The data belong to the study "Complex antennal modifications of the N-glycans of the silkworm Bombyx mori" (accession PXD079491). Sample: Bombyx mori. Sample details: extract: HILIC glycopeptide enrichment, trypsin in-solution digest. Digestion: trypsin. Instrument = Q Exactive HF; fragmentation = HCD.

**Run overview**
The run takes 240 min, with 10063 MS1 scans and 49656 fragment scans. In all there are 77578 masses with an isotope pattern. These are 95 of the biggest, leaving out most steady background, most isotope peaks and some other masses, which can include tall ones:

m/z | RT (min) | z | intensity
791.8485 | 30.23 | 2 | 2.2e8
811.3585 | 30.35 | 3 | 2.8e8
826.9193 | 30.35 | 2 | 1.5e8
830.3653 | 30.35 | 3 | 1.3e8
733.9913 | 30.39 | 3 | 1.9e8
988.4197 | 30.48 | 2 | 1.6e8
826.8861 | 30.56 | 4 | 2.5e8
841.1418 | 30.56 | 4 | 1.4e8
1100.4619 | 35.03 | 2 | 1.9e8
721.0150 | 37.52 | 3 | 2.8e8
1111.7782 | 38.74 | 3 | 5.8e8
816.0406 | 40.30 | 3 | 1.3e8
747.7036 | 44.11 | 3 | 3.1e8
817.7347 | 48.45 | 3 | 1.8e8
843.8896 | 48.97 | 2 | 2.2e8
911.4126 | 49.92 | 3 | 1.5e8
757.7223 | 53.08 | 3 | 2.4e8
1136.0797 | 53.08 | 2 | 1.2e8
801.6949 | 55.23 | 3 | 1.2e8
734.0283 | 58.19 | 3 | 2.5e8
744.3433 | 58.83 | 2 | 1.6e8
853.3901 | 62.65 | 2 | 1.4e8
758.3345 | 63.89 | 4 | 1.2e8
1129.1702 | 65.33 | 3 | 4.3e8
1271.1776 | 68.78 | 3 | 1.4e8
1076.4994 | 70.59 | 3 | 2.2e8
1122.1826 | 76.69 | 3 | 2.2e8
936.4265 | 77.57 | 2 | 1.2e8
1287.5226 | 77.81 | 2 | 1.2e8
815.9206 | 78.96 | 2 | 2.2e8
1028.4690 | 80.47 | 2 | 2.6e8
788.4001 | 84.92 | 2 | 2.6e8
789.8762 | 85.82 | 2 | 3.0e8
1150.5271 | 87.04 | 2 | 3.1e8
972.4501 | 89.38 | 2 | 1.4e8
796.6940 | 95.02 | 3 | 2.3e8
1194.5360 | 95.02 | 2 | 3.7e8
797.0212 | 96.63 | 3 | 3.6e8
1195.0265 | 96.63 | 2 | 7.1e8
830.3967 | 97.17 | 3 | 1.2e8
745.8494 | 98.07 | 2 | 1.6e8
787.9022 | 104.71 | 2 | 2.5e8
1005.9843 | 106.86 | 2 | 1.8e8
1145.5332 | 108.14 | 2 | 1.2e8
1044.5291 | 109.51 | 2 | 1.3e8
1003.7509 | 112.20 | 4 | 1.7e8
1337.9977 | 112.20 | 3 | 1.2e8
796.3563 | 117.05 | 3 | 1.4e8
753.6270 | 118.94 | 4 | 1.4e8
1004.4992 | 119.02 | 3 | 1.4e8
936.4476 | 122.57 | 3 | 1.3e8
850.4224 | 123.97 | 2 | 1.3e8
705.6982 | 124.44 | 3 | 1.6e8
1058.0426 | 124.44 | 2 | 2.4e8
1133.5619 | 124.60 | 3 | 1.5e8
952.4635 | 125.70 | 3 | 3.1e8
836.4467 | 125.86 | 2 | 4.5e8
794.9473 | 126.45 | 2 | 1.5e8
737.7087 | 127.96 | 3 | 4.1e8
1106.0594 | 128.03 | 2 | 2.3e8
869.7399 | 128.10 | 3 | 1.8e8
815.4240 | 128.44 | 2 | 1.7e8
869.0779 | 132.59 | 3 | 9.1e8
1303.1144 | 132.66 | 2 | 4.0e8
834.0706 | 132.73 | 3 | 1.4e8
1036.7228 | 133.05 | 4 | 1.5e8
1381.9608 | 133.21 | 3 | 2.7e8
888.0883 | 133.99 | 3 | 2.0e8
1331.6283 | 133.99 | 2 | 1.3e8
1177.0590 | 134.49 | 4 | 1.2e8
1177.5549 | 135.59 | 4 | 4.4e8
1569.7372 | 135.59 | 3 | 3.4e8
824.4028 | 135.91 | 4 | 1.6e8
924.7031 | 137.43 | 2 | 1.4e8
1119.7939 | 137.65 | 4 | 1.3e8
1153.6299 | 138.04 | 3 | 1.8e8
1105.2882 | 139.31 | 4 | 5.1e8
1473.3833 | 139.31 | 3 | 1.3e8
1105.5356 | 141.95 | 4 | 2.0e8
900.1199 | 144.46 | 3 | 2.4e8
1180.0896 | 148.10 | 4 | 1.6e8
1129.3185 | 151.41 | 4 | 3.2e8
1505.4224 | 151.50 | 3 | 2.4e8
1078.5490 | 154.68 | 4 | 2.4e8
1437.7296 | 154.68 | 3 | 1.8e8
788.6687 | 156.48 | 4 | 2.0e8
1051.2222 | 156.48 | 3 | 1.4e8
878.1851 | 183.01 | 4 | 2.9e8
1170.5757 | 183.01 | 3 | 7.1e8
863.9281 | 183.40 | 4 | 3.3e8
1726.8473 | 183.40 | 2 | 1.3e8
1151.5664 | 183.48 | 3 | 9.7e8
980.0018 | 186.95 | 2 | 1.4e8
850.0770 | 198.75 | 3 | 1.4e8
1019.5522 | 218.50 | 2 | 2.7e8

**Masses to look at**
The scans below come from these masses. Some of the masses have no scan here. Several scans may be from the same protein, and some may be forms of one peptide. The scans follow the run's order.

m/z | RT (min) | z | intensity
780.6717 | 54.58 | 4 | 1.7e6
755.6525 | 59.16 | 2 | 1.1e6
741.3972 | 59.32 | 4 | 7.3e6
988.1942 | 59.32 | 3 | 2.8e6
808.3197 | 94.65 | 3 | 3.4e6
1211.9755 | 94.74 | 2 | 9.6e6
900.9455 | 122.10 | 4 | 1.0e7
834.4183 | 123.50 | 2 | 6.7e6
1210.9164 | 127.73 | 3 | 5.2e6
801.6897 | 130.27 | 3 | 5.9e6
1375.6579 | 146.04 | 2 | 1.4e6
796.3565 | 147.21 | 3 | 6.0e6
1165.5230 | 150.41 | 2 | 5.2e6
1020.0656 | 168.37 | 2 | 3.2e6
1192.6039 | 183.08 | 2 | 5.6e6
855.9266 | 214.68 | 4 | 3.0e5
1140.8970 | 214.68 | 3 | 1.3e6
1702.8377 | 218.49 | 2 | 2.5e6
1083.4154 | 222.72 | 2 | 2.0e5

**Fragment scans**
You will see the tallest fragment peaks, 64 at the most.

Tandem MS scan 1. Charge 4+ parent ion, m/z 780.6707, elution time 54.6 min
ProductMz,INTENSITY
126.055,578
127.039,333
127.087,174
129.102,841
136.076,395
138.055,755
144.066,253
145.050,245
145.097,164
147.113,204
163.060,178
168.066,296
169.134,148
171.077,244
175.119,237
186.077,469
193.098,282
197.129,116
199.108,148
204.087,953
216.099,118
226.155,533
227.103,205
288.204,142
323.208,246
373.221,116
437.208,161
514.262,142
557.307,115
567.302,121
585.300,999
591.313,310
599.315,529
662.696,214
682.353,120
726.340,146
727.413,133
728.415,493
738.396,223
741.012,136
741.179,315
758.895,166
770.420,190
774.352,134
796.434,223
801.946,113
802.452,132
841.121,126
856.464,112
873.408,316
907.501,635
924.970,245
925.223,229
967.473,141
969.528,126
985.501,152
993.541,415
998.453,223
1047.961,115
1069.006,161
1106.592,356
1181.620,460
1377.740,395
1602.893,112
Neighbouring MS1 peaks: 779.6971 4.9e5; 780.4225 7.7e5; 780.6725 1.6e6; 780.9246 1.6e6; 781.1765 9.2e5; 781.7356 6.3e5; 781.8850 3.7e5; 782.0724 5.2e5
Suggested sequence: REEVAPPKPEPASQPKPVPVEEKPEPTR via the M+1 peak, probability 0.99
Source protein: Reticulon-like protein (A0A8R2M013)
Labelled peaks:
175.119 → y1
323.208 → int PPK
373.221 → y3
514.262 → b4
557.307 → a5
567.302 → b10++
585.300 → b5
591.313 → y10++
599.315 → y5
662.696 → y18+++
682.353 → b6
727.413 → y6
728.415 → y6 isotope
758.895 → b14++
801.946 → y14++
802.452 → y14++ isotope
856.464 → y7
907.501 → b8
969.528 → b18++
985.501 → y8
993.541 → y18++
1106.592 → y20++
1181.620 → y10
1377.740 → y12
1602.893 → y14

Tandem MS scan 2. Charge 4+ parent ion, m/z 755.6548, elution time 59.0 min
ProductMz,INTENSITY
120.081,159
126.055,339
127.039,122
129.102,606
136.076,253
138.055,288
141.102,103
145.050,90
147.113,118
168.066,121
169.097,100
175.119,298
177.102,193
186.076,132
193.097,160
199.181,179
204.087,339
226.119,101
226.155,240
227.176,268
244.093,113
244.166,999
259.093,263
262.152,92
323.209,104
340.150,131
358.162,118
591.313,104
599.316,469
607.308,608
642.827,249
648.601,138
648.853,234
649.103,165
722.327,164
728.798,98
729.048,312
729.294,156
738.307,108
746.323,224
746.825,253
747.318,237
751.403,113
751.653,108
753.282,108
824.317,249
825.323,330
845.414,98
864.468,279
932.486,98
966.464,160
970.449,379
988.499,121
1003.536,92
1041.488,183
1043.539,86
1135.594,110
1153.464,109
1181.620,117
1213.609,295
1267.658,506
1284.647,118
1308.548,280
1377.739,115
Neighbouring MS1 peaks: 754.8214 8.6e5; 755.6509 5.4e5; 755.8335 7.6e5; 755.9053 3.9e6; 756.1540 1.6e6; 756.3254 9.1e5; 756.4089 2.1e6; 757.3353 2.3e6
Suggested sequence: EEVAPPKPEPASQPK[+57.0215]PVPVEEKPEPTR, probability 0.15 / EEVAPPKPE[+57.0215]PASQPKPVPVEEKPEPTR, probability 0.15
Source protein: Reticulon-like protein (A0A8R2M013), if the peptide is right
Labelled peaks, taking the likeliest candidate:
175.119 → y1
259.093 → b2
340.150 → b3-H2O
358.162 → b3
591.313 → y10++
599.316 → y5
751.403 → b7
864.468 → y23+++
1181.620 → y10
1377.739 → y12

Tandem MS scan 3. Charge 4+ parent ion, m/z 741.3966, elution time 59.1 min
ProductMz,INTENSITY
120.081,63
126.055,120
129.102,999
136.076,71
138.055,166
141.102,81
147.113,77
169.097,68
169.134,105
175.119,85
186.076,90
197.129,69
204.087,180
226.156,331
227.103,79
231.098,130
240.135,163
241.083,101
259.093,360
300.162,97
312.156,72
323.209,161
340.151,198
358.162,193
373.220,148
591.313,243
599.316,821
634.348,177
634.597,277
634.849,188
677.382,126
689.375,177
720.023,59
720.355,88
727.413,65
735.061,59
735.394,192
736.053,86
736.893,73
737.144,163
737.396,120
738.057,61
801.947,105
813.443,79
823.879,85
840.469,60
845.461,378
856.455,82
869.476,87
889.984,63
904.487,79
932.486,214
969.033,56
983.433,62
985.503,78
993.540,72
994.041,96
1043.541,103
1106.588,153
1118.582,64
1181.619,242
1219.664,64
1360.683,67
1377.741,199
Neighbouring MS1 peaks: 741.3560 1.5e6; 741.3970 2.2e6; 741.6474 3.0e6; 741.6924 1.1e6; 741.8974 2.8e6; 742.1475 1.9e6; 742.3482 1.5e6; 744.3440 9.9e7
Suggested sequence: EEVAPPKPEPASQPKPVPVEEKPEPTR, probability 0.98
Source protein: Reticulon-like protein (A0A8R2M013)
Labelled peaks:
141.102 → int AP-CO
169.097 → int AP
169.134 → int PV-CO
175.119 → y1
197.129 → int PV
226.156 → int PK
227.103 → int PE
231.098 → a2
241.083 → b2-H2O
259.093 → b2
300.162 → y5++
323.209 → int PPK
340.151 → b3-H2O
358.162 → b3
373.220 → y3
591.313 → y10++
599.316 → y5
689.375 → y12++
727.413 → y6
736.893 → precursor-H2O++++
737.144 → precursor-NH3++++
737.396 → precursor-NH3++++ isotope
738.057 → y20+++
801.947 → y14++
845.461 → y23+++
856.455 → y7
985.503 → y8
993.540 → y18++
994.041 → y18++ isotope
1106.588 → y20++
1118.582 → b21++
1181.619 → y10
1360.683 → b13
1377.741 → y12

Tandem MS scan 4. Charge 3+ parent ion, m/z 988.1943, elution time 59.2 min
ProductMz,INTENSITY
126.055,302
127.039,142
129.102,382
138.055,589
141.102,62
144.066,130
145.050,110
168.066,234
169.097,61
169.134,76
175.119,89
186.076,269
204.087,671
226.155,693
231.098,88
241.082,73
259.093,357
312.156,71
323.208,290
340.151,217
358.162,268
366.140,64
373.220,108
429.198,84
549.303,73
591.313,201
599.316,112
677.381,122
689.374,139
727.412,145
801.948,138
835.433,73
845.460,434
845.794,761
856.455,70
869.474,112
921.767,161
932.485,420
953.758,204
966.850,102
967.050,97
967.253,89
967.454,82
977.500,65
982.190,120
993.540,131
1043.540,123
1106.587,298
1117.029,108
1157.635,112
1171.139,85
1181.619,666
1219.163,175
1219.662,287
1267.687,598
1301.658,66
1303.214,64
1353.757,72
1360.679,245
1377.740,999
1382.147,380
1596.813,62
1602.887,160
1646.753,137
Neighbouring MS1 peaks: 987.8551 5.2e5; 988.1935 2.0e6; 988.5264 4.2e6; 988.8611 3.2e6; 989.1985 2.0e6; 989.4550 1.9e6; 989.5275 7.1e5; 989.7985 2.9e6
Same neutral mass as scan 3, at another charge and at about the same time. The peaks in common include that scan's y7, y10, y10++, y12, y12++, y14++, y18++ and y20++.
Suggested sequence: EEVAPPKPEPASQPKPVPVEEKPEPTR, probability 0.99
Source protein: Reticulon-like protein (A0A8R2M013)
Labelled peaks:
141.102 → int AP-CO
169.097 → int AP
175.119 → y1
226.155 → int PK
231.098 → a2
241.082 → b2-H2O
259.093 → b2
323.208 → int PPK
340.151 → b3-H2O
358.162 → b3
373.220 → y3
429.198 → b4
549.303 → int PPKPE
591.313 → y10++
599.316 → y5
689.374 → y12++
727.412 → y6
801.948 → y14++
856.455 → y7
977.500 → b9
982.190 → precursor-H2O+++
993.540 → y18++
1106.587 → y20++
1181.619 → y10
1219.163 → y22++
1219.662 → y22++ isotope
1267.687 → y23++
1303.214 → y24++
1360.679 → b13
1377.740 → y12
1602.887 → y14

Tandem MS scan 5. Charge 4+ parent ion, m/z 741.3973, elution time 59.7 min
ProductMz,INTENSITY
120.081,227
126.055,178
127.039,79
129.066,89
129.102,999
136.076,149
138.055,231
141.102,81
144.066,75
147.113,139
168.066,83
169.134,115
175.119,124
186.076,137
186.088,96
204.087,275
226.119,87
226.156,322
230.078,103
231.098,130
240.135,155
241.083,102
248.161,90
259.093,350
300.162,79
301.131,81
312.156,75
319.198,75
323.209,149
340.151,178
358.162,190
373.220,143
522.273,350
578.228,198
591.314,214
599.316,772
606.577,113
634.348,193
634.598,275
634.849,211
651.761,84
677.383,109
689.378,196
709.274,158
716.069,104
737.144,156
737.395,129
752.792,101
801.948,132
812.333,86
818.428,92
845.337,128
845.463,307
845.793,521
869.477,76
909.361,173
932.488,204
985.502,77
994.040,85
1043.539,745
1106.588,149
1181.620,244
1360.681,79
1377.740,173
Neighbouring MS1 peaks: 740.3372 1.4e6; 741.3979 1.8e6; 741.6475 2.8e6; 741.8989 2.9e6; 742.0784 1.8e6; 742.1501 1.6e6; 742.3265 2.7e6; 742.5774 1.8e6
The same neutral mass as scan 4, at another charge and at about the same time. Recurring here: that scan's y3, y5, y10, y10++, y12, y12++, y14++ and y20++.
Suggested sequence: EEVAPPKPEPASQPKPVPVEEKPEPTR, probability 0.90
Source protein: Reticulon-like protein (A0A8R2M013)
Labelled peaks:
175.119 → y1
231.098 → a2
241.083 → b2-H2O
259.093 → b2
300.162 → y5++
323.209 → int PPK
340.151 → b3-H2O
358.162 → b3
373.220 → y3
591.314 → y10++
599.316 → y5
689.378 → y12++
737.144 → precursor-NH3++++
737.395 → precursor-NH3++++ isotope
801.948 → y14++
845.463 → y23+++
845.793 → y23+++ isotope
985.502 → y8
1106.588 → y20++
1181.620 → y10
1360.681 → b13
1377.740 → y12

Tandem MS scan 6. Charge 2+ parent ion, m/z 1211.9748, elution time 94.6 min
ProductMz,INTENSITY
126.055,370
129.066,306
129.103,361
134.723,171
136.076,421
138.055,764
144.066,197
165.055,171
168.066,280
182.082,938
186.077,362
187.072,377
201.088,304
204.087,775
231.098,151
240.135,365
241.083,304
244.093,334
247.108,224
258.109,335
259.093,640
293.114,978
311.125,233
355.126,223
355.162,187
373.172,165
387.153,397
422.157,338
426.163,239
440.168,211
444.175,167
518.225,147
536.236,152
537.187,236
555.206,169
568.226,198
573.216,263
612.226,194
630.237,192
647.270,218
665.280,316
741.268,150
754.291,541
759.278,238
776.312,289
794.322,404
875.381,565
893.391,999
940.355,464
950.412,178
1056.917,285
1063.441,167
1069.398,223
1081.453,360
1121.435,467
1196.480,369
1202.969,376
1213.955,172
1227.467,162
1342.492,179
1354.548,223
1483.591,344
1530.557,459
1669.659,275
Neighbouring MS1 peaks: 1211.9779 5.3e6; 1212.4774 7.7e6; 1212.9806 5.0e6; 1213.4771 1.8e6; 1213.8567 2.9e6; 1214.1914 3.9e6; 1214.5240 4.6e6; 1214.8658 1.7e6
Suggested sequence: EKDYEEVGMDSAEGEGEGAEEY, probability 0.99
Source protein: Tubulin alpha chain (P52273)
Labelled peaks:
129.066 → int GA
136.076 → Y immonium
182.082 → y1
187.072 → int EG
201.088 → int AE
231.098 → int EE-CO
240.135 → b2-H2O
241.083 → int EE-H2O
244.093 → int GEG
258.109 → int AEG
259.093 → int EE
293.114 → y2-H2O
311.125 → y2
355.162 → b3-H2O
373.172 → b3
387.153 → int AEGE
422.157 → y3-H2O
440.168 → y3
518.225 → b4-H2O
536.236 → b4
537.187 → int DYEE
568.226 → y5
647.270 → b5-H2O
665.280 → b5
754.291 → y7
776.312 → b6-H2O
794.322 → b6
875.381 → b7-H2O
893.391 → b7
940.355 → y9
950.412 → b8
1056.917 → b20++
1063.441 → b9-H2O
1069.398 → y10
1081.453 → b9
1121.435 → b21++
1196.480 → b10
1202.969 → precursor-H2O++
1227.467 → y12
1342.492 → y13
1354.548 → b12
1483.591 → b13
1530.557 → y15
1669.659 → b15

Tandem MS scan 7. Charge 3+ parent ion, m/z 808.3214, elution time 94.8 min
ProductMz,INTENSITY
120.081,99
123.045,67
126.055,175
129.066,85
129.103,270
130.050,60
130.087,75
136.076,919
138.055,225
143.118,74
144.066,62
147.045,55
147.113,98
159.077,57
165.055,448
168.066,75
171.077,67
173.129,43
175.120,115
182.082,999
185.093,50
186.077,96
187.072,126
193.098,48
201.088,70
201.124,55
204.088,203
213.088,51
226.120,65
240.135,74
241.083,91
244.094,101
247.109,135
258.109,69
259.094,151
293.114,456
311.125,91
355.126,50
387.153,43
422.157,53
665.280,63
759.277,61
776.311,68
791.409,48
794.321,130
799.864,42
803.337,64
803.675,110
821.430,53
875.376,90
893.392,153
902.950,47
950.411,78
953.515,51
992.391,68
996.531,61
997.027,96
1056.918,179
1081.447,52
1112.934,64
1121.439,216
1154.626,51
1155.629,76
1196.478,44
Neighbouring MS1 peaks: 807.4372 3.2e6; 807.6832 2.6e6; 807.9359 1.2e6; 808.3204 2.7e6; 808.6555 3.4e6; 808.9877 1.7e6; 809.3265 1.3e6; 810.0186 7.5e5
The same neutral mass as scan 6, at another charge and at about the same time. The peaks in common include that scan's b7, b8, b9, b10, b20++, b21++, y1 and y2.
Suggested sequence: EKDYEEVGMDSAEGEGEGAEEY, probability 0.90
Source protein: Tubulin alpha chain (P52273)
Labelled peaks:
129.066 → int GA
136.076 → Y immonium
159.077 → int SA
182.082 → y1
187.072 → int EG
201.088 → int AE
240.135 → b2-H2O
241.083 → int EE-H2O
244.094 → int GEG
258.109 → int AEG
259.094 → int EE
293.114 → y2-H2O
311.125 → y2
387.153 → int AEGE
422.157 → y3-H2O
665.280 → b5
776.311 → b6-H2O
794.321 → b6
875.376 → b7-H2O
893.392 → b7
950.411 → b8
992.391 → b19++
1056.918 → b20++
1081.447 → b9
1112.934 → b21-NH3++
1121.439 → b21++
1196.478 → b10

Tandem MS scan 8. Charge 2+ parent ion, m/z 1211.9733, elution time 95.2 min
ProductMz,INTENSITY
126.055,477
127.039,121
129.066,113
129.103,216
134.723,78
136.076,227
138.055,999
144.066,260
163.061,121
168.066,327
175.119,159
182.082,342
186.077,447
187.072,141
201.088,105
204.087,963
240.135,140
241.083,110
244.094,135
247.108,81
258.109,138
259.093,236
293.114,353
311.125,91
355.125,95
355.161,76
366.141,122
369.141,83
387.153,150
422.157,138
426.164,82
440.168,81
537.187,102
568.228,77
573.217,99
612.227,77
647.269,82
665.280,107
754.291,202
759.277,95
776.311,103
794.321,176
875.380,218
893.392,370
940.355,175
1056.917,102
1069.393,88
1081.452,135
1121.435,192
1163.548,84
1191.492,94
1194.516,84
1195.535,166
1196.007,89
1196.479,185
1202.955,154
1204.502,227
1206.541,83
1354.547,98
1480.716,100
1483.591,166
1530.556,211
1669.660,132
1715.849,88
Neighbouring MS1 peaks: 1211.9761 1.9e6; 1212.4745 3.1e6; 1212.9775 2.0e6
Same precursor as scan 6. Shared peaks include scan 6's y1, y2, y3, y5, y7, y9, y10 and y15.
Suggested sequence: EKDYEEVGMDSAEGEGEGAEEY, probability 0.99
Source protein: Tubulin alpha chain (P52273)
Labelled peaks:
136.076 → Y immonium
182.082 → y1
240.135 → b2-H2O
244.094 → int GEG
258.109 → int AEG
293.114 → y2-H2O
311.125 → y2
355.161 → b3-H2O
387.153 → int AEGE
422.157 → y3-H2O
440.168 → y3
537.187 → int DYEE
568.228 → y5
647.269 → b5-H2O
665.280 → b5
754.291 → y7
776.311 → b6-H2O
794.321 → b6
875.380 → b7-H2O
893.392 → b7
940.355 → y9
1056.917 → b20++
1069.393 → y10
1081.452 → b9
1121.435 → b21++
1196.479 → b10
1354.547 → b12
1483.591 → b13
1530.556 → y15
1669.660 → b15

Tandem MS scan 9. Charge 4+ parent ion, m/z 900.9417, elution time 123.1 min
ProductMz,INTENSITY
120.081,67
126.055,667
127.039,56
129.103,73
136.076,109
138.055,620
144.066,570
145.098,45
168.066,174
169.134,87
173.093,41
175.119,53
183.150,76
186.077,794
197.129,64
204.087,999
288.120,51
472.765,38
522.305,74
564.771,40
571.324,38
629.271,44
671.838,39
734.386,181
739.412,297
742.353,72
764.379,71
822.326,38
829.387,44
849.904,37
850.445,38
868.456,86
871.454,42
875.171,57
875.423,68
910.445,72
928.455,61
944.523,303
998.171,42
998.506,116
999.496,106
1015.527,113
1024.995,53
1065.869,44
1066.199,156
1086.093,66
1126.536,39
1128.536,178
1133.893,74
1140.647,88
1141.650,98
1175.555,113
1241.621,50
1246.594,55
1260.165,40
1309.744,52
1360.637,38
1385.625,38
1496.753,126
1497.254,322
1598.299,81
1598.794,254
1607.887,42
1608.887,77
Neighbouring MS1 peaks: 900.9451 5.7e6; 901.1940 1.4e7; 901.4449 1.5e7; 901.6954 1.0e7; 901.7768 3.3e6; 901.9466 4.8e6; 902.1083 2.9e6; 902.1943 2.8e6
Suggested sequence: AYHEQLSVAEITNAC[+57.0215]FEPANQMVKC[+57.0215]DPRHGK, probability 0.90
Source protein: Tubulin alpha chain (P52273)
Labelled peaks:
120.081 → F immonium
129.103 → y1-H2O
136.076 → Y immonium
564.771 → b10++
629.271 → b5
671.838 → b12++
742.353 → b6
764.379 → b14++
829.387 → b7
875.423 → y15-NH3++
910.445 → b8-H2O
928.455 → b8
999.496 → b9
1128.536 → b10
1241.621 → b11

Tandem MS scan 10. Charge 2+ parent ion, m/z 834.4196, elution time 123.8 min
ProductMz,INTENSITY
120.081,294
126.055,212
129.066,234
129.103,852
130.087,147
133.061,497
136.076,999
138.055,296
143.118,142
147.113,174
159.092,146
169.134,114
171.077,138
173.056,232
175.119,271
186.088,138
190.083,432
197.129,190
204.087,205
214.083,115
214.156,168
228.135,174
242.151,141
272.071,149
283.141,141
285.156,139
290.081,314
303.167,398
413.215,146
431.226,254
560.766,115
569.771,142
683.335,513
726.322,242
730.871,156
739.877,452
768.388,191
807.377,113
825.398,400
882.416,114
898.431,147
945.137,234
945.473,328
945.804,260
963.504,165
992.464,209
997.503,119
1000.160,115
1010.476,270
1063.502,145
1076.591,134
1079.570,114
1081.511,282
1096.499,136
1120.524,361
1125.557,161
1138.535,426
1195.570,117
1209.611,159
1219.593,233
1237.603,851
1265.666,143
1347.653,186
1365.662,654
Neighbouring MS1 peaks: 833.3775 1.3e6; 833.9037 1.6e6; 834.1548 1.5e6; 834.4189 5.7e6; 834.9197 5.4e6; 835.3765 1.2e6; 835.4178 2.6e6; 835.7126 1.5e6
Suggested sequence: EC[+57.0215]ISVHVGQAGVQIGN, probability 0.99
Source protein: Tubulin alpha chain (P52273)
Labelled peaks:
129.066 → int AG
133.061 → y1
173.056 → y2-NH3
186.088 → int GQ
190.083 → y2
214.156 → int QI-CO
228.135 → int VQ
242.151 → int QI
272.071 → b2-H2O
285.156 → y3-H2O
290.081 → b2
303.167 → y3
413.215 → y4-H2O
431.226 → y4
560.766 → b11-H2O++
569.771 → b11++
683.335 → b13++
726.322 → b6
730.871 → b14-H2O++
739.877 → b14++
768.388 → b15++
807.377 → b7-H2O
825.398 → b7
882.416 → b8
992.464 → b9-H2O
1010.476 → b9
1063.502 → b10-H2O
1079.570 → y11
1081.511 → b10
1120.524 → b11-H2O
1138.535 → b11
1209.611 → a12
1219.593 → b12-H2O
1237.603 → b12
1265.666 → y13
1347.653 → b13-H2O
1365.662 → b13

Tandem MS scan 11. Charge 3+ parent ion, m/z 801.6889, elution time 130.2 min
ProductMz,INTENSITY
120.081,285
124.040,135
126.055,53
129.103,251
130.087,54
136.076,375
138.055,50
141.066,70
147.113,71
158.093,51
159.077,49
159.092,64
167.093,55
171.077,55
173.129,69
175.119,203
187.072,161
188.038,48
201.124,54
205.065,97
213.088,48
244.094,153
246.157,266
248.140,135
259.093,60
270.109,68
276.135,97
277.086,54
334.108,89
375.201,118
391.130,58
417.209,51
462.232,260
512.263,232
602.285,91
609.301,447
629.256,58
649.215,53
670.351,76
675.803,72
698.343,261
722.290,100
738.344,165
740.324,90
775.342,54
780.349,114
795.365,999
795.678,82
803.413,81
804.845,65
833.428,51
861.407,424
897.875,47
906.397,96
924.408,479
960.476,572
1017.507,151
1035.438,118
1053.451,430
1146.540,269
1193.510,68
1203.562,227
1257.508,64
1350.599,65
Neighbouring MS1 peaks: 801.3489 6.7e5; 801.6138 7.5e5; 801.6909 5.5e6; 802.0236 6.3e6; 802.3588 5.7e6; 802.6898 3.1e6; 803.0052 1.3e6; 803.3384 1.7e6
Suggested sequence: [+57.0215]-AFVHWYVGEGM[+15.9949]EEGEFSEAR, probability 0.35 / AFVH[+57.0215]WYVGEGM[+15.9949]EEGEFSEAR, probability 0.10
Source protein: Tubulin alpha chain (P52273), if the peptide is right
Labelled peaks, taking the likeliest candidate:
120.081 → F immonium
136.076 → Y immonium
158.093 → y1-NH3
159.077 → int GE-CO
159.092 → W immonium
175.119 → y1
187.072 → int GE
205.065 → int GM[+15.9949]
244.094 → int GEG
246.157 → y2
248.140 → a2
259.093 → int EE
276.135 → b2
277.086 → int M[+15.9949]E
334.108 → int EGM[+15.9949]
375.201 → b3
391.130 → int GEGM[+15.9949]
462.232 → y4
512.263 → b4
602.285 → b10++
609.301 → y5
629.256 → y11++
670.351 → a5
675.803 → b11++
698.343 → b5
722.290 → y13++
738.344 → y6
740.324 → b12++
780.349 → precursor-CH4SO+++
795.365 → y7
795.678 → precursor-H2O+++
804.845 → b13++
861.407 → b6
897.875 → b15++
906.397 → y8-H2O
924.408 → y8
960.476 → b7
1035.438 → y9-H2O
1053.451 → y9
1146.540 → b9
1193.510 → y11-CH4SO
1203.562 → b10
1257.508 → y11
1350.599 → b11

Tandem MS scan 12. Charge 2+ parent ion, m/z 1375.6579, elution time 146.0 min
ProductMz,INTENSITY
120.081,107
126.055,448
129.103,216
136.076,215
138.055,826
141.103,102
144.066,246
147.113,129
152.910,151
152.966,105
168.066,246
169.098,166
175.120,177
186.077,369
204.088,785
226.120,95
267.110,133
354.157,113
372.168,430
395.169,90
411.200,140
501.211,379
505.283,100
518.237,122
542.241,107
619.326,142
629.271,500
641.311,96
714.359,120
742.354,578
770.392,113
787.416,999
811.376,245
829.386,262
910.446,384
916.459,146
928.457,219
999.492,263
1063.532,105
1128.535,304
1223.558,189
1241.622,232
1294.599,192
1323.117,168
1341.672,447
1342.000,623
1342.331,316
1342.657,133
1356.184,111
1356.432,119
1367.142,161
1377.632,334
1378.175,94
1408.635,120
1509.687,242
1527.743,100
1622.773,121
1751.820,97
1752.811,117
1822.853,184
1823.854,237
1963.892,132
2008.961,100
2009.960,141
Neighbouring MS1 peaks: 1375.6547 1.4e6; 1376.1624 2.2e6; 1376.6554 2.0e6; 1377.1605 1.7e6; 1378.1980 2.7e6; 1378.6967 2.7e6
Compared with scan 9, this peptide measures about 850.44 Da lighter. Recurring here: that scan's b5, b6, b7, b8, b9, b10 and b11.
Suggested sequence: AYHEQLSVAEITNAC[+57.0215]FEPANQMVK, probability 0.99
Source protein: Tubulin alpha chain (P52273)
Labelled peaks:
120.081 → F immonium
129.103 → y1-H2O
136.076 → Y immonium
141.103 → int PA-CO
147.113 → y1
169.098 → int PA
267.110 → int HE
354.157 → b3-H2O
372.168 → b3
395.169 → int HEQ
411.200 → int PANQ
501.211 → b4
505.283 → y4
542.241 → int PANQM
619.326 → y5
629.271 → b5
641.311 → int PANQMV
714.359 → a6
742.354 → b6
770.392 → y7-NH3
787.416 → y7
811.376 → b7-H2O
829.386 → b7
910.446 → b8-H2O
916.459 → y8
928.457 → b8
999.492 → b9
1063.532 → y9
1128.535 → b10
1223.558 → y10
1241.622 → b11
1294.599 → y11
1342.657 → b12
1367.142 → precursor-NH3++
1408.635 → y12
1509.687 → y13
1527.743 → b14
1622.773 → y14
1751.820 → y15
1752.811 → y15 isotope
1822.853 → y16
1823.854 → y16 isotope
1963.892 → b17
2008.961 → y18
2009.960 → y18 isotope

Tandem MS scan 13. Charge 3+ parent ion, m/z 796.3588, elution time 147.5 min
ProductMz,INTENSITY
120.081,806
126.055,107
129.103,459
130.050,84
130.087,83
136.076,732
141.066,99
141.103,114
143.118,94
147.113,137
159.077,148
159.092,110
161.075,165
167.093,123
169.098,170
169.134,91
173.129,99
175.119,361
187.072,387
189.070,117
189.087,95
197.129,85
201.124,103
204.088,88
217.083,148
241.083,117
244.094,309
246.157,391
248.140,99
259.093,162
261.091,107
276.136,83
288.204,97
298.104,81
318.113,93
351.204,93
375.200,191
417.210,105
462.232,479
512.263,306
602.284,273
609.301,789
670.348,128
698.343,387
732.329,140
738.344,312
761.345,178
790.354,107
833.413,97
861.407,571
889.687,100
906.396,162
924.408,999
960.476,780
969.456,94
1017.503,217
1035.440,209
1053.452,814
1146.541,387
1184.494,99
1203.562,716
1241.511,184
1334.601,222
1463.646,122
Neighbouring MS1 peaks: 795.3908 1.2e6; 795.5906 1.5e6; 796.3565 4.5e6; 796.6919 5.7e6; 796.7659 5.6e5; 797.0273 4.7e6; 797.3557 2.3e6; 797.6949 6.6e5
Suggested sequence: [+57.0215]-AFVHWYVGEGMEEGEFSEAR, probability 0.40 / AFVH[+57.0215]WYVGEGMEEGEFSEAR, probability 0.15
Source protein: Tubulin alpha chain (P52273), if the peptide is right
Labelled peaks, taking the likeliest candidate:
120.081 → F immonium
136.076 → Y immonium
159.077 → int GE-CO
159.092 → W immonium
161.075 → int GM-CO
175.119 → y1
187.072 → int GE
189.070 → int GM
189.087 → int SE-CO
217.083 → int SE
241.083 → int EE-H2O
244.094 → int GEG
246.157 → y2
248.140 → a2
259.093 → int EE
261.091 → int ME
276.136 → b2
318.113 → int EGM
375.200 → b3
462.232 → y4
512.263 → b4
602.284 → b10++
609.301 → y5
670.348 → a5
698.343 → b5
732.329 → b12++
738.344 → y6
790.354 → precursor-H2O+++
833.413 → a6
861.407 → b6
906.396 → y8-H2O
924.408 → y8
960.476 → b7
1017.503 → b8
1035.440 → y9-H2O
1053.452 → y9
1146.541 → b9
1184.494 → y10
1203.562 → b10
1241.511 → y11
1334.601 → b11
1463.646 → b12

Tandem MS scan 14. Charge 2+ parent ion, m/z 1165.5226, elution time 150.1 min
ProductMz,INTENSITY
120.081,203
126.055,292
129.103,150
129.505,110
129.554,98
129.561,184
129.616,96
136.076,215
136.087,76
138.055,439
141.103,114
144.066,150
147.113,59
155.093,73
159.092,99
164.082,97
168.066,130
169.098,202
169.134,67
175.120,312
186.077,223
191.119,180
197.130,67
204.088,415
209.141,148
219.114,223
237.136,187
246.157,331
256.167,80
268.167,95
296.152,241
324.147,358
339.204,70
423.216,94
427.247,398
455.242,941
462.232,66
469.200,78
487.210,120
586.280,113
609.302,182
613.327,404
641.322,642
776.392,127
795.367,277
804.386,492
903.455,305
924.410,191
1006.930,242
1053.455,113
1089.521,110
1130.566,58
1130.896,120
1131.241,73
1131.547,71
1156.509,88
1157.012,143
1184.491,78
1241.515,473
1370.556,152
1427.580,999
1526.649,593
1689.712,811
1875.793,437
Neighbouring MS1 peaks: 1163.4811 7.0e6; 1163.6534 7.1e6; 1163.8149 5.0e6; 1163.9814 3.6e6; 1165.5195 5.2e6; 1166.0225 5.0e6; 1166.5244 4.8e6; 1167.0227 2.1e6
Suggested sequence: AFVHWYVGEGMEEGEFSEAR, probability 0.99
Source protein: Tubulin alpha chain (P52273)
Labelled peaks:
120.081 → F immonium
136.076 → Y immonium
159.092 → W immonium
175.120 → y1
191.119 → a2
209.141 → int VH-CO
219.114 → b2
237.136 → int VH
246.157 → y2
296.152 → int HW-CO
324.147 → int HW
423.216 → int VHW
427.247 → a4
455.242 → b4
462.232 → y4
487.210 → int HWY
586.280 → int VHWY
609.302 → y5
613.327 → a5
641.322 → b5
776.392 → a6
795.367 → y7
804.386 → b6
903.455 → b7
924.410 → y8
1006.930 → y17++
1053.455 → y9
1089.521 → b9
1156.509 → precursor-H2O++
1157.012 → precursor-NH3++
1184.491 → y10
1241.515 → y11
1370.556 → y12
1427.580 → y13
1526.649 → y14
1689.712 → y15
1875.793 → y16

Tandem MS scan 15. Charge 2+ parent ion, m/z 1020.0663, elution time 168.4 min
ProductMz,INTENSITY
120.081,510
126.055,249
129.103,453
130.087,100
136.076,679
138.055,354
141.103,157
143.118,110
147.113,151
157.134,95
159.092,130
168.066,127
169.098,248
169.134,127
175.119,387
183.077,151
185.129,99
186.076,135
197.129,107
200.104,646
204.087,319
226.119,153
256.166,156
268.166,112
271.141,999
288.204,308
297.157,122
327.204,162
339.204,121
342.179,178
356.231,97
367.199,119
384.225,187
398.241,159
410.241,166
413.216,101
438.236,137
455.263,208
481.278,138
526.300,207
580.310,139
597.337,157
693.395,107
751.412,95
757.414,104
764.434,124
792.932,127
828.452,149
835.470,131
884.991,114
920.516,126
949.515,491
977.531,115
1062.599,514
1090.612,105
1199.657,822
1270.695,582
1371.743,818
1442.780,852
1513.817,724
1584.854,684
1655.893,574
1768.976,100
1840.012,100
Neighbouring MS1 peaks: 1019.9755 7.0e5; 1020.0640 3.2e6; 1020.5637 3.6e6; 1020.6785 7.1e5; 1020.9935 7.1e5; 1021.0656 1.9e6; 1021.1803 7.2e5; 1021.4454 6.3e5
Suggested sequence: AQALAAAATAHLNAALYELR, probability 0.99
Source protein: Reticulon-like protein (A0A8R2M013)
Labelled peaks:
136.076 → Y immonium
157.134 → int AL-CO
175.119 → y1
183.077 → b2-NH3
185.129 → int AL
200.104 → b2
256.166 → int ALA
271.141 → b3
288.204 → y2
327.204 → int ALAA
356.231 → a4
367.199 → b4-NH3
384.225 → b4
438.236 → b5-NH3
455.263 → b5
526.300 → b6
580.310 → y4
597.337 → b7
693.395 → y5
751.412 → b9-H2O
757.414 → y14++
764.434 → y6
792.932 → y15++
828.452 → y16++
835.470 → y7
884.991 → y17++
920.516 → y18++
949.515 → y8
1062.599 → y9
1090.612 → b12
1199.657 → y10
1270.695 → y11
1371.743 → y12
1442.780 → y13
1513.817 → y14
1584.854 → y15
1655.893 → y16
1768.976 → y17
1840.012 → y18

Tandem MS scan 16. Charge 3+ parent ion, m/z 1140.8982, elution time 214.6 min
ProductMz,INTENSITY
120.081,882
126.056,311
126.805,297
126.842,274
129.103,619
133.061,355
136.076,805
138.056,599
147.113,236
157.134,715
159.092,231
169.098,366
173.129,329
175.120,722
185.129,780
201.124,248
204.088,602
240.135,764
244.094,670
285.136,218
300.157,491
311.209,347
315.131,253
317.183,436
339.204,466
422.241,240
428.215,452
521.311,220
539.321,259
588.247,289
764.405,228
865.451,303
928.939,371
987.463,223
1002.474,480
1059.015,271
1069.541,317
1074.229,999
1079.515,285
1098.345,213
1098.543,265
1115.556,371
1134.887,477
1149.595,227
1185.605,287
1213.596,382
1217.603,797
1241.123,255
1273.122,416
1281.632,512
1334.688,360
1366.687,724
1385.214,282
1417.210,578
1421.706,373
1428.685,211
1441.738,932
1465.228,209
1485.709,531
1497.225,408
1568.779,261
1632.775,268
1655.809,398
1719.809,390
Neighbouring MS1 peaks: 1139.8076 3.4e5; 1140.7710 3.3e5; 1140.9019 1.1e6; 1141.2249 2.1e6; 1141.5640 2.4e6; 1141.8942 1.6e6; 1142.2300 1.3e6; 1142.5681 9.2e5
Suggested sequence: LADQC[+57.0215]TGLQGFLIFHSFGGGTGSGFTSLLM[+15.9949]ER, probability 0.99
Source protein: Tubulin alpha chain (P52273)
Labelled peaks:
120.081 → F immonium
157.134 → a2
173.129 → int SL-CO
175.120 → y1
185.129 → b2
201.124 → int SL
244.094 → int DQ
285.136 → int FH
300.157 → b3
315.131 → int ADQ
428.215 → b4
521.311 → int FLIF
588.247 → b5
764.405 → y6
865.451 → y7
928.939 → y18++
987.463 → b9
1002.474 → y19++
1059.015 → y20++
1069.541 → y9
1079.515 → y30+++
1115.556 → y21++
1134.887 → precursor-H2O+++
1149.595 → y11-CH4SO
1185.605 → y23-CH4SO++
1213.596 → y11
1217.603 → y23++
1273.122 → y24-NH3++
1281.632 → y24++
1334.688 → y26-CH4SO++
1366.687 → y26++
1385.214 → y27-CH4SO++
1417.210 → y27++
1421.706 → y15-CH4SO
1428.685 → y14
1465.228 → y28-CH4SO++
1485.709 → y15
1497.225 → y28++
1568.779 → y16-CH4SO
1632.775 → y16
1655.809 → y17-CH4SO
1719.809 → y17

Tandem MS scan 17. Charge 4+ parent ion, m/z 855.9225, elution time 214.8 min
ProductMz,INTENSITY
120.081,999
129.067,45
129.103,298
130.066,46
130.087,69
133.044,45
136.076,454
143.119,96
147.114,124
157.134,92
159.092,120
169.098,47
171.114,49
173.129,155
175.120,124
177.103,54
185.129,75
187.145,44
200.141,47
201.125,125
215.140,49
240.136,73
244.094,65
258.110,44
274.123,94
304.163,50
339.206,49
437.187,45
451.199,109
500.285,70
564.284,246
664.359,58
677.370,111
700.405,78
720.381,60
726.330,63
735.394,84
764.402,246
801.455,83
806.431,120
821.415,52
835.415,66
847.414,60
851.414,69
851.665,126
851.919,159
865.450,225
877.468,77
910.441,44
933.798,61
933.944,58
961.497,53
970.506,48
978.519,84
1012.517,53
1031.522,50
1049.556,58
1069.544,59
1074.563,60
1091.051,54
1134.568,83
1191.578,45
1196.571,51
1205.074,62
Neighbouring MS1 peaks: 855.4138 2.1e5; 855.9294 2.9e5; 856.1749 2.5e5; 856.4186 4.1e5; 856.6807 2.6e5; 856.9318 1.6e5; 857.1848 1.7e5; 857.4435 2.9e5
Same neutral mass as scan 16, at another charge and at about the same time. The peaks in common include that scan's b2, y1, y6, y7 and y9.
Suggested sequence: LADQC[+57.0215]TGLQGFLIFHSFGGGTGSGFTSLLM[+15.9949]ER, probability 0.90
Source protein: Tubulin alpha chain (P52273)
Labelled peaks:
120.081 → F immonium
133.044 → C(cam) immonium
143.119 → int GL-CO
157.134 → a2
171.114 → int GL
173.129 → int SL-CO
175.120 → y1
185.129 → b2
201.125 → int SL
244.094 → int DQ
304.163 → y2
451.199 → y3
500.285 → y4-CH4SO
564.284 → y4
677.370 → y5
700.405 → y6-CH4SO
764.402 → y6
801.455 → y7-CH4SO
851.665 → precursor-NH3++++
851.919 → precursor-NH3++++ isotope
865.450 → y7
1012.517 → y8
1069.544 → y9
1196.571 → y11-NH3
1205.074 → b24++

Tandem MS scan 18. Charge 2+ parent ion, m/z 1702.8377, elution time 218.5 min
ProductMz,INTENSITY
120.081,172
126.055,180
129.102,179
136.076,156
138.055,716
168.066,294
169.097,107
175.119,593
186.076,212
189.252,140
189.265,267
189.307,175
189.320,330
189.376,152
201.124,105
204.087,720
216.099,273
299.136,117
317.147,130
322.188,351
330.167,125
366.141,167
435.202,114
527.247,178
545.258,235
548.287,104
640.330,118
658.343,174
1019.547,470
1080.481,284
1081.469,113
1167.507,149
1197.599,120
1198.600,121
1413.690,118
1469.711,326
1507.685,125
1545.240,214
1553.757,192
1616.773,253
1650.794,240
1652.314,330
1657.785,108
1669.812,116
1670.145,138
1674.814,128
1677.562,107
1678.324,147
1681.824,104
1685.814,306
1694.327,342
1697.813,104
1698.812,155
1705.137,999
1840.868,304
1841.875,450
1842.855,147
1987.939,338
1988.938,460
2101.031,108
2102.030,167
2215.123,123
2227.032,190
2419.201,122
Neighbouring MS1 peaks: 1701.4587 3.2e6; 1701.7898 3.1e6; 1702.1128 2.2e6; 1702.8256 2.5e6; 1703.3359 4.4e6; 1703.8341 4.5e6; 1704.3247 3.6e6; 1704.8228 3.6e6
Compared with scan 17, the neutral mass is about 16.00 Da lighter. The peaks in common include scan 17's y1. Moved by the same mass: that scan's y3 to 435.202, y4 to 548.287.
Suggested sequence: LADQC[+57.0215]TGLQGFLIFHSFGGGTGSGFTSLLMER, probability 0.90
Source protein: Tubulin alpha chain (P52273)
Labelled peaks:
120.081 → F immonium
175.119 → y1
216.099 → int GGT
435.202 → y3
548.287 → y4
1197.599 → y11
1198.600 → y11 isotope
1469.711 → y15
1616.773 → y16
1685.814 → y17-H2O
1694.327 → precursor-NH3++
1840.868 → y18
1841.875 → y18 isotope
1987.939 → y19
1988.938 → y19 isotope
2101.031 → y20
2102.030 → y20 isotope

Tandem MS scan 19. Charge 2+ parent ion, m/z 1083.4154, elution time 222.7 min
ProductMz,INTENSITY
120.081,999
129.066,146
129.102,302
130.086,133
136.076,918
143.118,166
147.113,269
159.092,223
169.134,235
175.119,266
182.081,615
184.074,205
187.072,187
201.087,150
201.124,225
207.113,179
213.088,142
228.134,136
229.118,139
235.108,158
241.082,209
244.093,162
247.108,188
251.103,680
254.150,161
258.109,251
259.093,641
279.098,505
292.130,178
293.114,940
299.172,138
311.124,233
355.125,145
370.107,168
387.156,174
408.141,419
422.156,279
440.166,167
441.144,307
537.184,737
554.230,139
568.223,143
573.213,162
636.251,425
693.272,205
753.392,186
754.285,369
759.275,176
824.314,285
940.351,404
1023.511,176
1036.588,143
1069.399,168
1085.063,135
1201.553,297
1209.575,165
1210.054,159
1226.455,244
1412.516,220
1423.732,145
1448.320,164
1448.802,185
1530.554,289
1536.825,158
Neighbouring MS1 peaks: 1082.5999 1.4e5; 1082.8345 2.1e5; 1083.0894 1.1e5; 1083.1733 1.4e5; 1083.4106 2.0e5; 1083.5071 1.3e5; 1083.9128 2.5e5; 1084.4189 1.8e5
Compared with scan 8, the neutral mass is about 257.12 Da lighter. Recurring here: scan 8's y1, y2, y3, y5, y7, y9, y10 and y15. Shifted by that mass: that scan's b13 to 1226.455 (b11 here), b15 to 1412.516 (b13 here).
Suggested sequence: DYEEVGMDSAEGEGEGAEEY, probability 0.99
Source protein: Tubulin alpha chain (P52273)
Labelled peaks:
129.066 → int GA
136.076 → Y immonium
182.081 → y1
187.072 → int EG
201.087 → int AE
201.124 → int EV-CO
229.118 → int EV
241.082 → int EE-H2O
244.093 → int GEG
251.103 → a2
258.109 → int AEG
259.093 → int EE
279.098 → b2
293.114 → y2-H2O
311.124 → y2
408.141 → b3
422.156 → y3-H2O
440.166 → y3
537.184 → b4
568.223 → y5
636.251 → b5
693.272 → b6
754.285 → y7
824.314 → b7
940.351 → y9
1069.399 → y10
1226.455 → b11
1412.516 → b13
1530.554 → y15

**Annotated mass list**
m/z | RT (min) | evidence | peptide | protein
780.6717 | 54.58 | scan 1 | REEVAPPKPEPASQPKPVPVEEKPEPTR via the M+1 peak | Reticulon-like protein (A0A8R2M013)
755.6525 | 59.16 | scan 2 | EEVAPPKPEPASQPK[+57.0215]PVPVEEKPEPTR (only a guess) | Reticulon-like protein (A0A8R2M013), if the peptide is right
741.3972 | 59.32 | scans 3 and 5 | EEVAPPKPEPASQPKPVPVEEKPEPTR | Reticulon-like protein (A0A8R2M013)
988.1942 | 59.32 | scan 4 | EEVAPPKPEPASQPKPVPVEEKPEPTR | Reticulon-like protein (A0A8R2M013)
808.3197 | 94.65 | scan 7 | EKDYEEVGMDSAEGEGEGAEEY | Tubulin alpha chain (P52273)
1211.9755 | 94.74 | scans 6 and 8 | EKDYEEVGMDSAEGEGEGAEEY | Tubulin alpha chain (P52273)
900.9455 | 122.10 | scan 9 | AYHEQLSVAEITNAC[+57.0215]FEPANQMVKC[+57.0215]DPRHGK | Tubulin alpha chain (P52273)
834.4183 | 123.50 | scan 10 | EC[+57.0215]ISVHVGQAGVQIGN | Tubulin alpha chain (P52273)
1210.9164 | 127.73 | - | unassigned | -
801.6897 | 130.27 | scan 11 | [+57.0215]-AFVHWYVGEGM[+15.9949]EEGEFSEAR (only a guess) | Tubulin alpha chain (P52273), if the peptide is right
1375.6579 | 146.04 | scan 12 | AYHEQLSVAEITNAC[+57.0215]FEPANQMVK | Tubulin alpha chain (P52273)
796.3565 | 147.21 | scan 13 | [+57.0215]-AFVHWYVGEGMEEGEFSEAR (only a guess) | Tubulin alpha chain (P52273), if the peptide is right
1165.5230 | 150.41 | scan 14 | AFVHWYVGEGMEEGEFSEAR | Tubulin alpha chain (P52273)
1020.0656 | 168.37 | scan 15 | AQALAAAATAHLNAALYELR | Reticulon-like protein (A0A8R2M013)
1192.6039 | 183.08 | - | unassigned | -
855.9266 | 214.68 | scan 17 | LADQC[+57.0215]TGLQGFLIFHSFGGGTGSGFTSLLM[+15.9949]ER | Tubulin alpha chain (P52273)
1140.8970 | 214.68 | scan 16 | LADQC[+57.0215]TGLQGFLIFHSFGGGTGSGFTSLLM[+15.9949]ER | Tubulin alpha chain (P52273)
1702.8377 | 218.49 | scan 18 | LADQC[+57.0215]TGLQGFLIFHSFGGGTGSGFTSLLMER | Tubulin alpha chain (P52273)
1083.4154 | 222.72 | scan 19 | DYEEVGMDSAEGEGEGAEEY | Tubulin alpha chain (P52273)

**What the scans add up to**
- Scans 1, 3, 4, 5 and 15: 3 peptides of Reticulon-like protein (A0A8R2M013). These scans cover residues 171-198 and 312-331 of its 420 residues. Scan 2 may belong here too.
- Scans 6, 7, 8, 9, 10, 12, 14, 16, 17, 18 and 19: 7 peptides of Tubulin alpha chain (P52273). These scans cover residues 3-18, 125-156, 281-311, 403-422 and 429-450 of its 450 residues. Scans 11 and 13 may belong here too.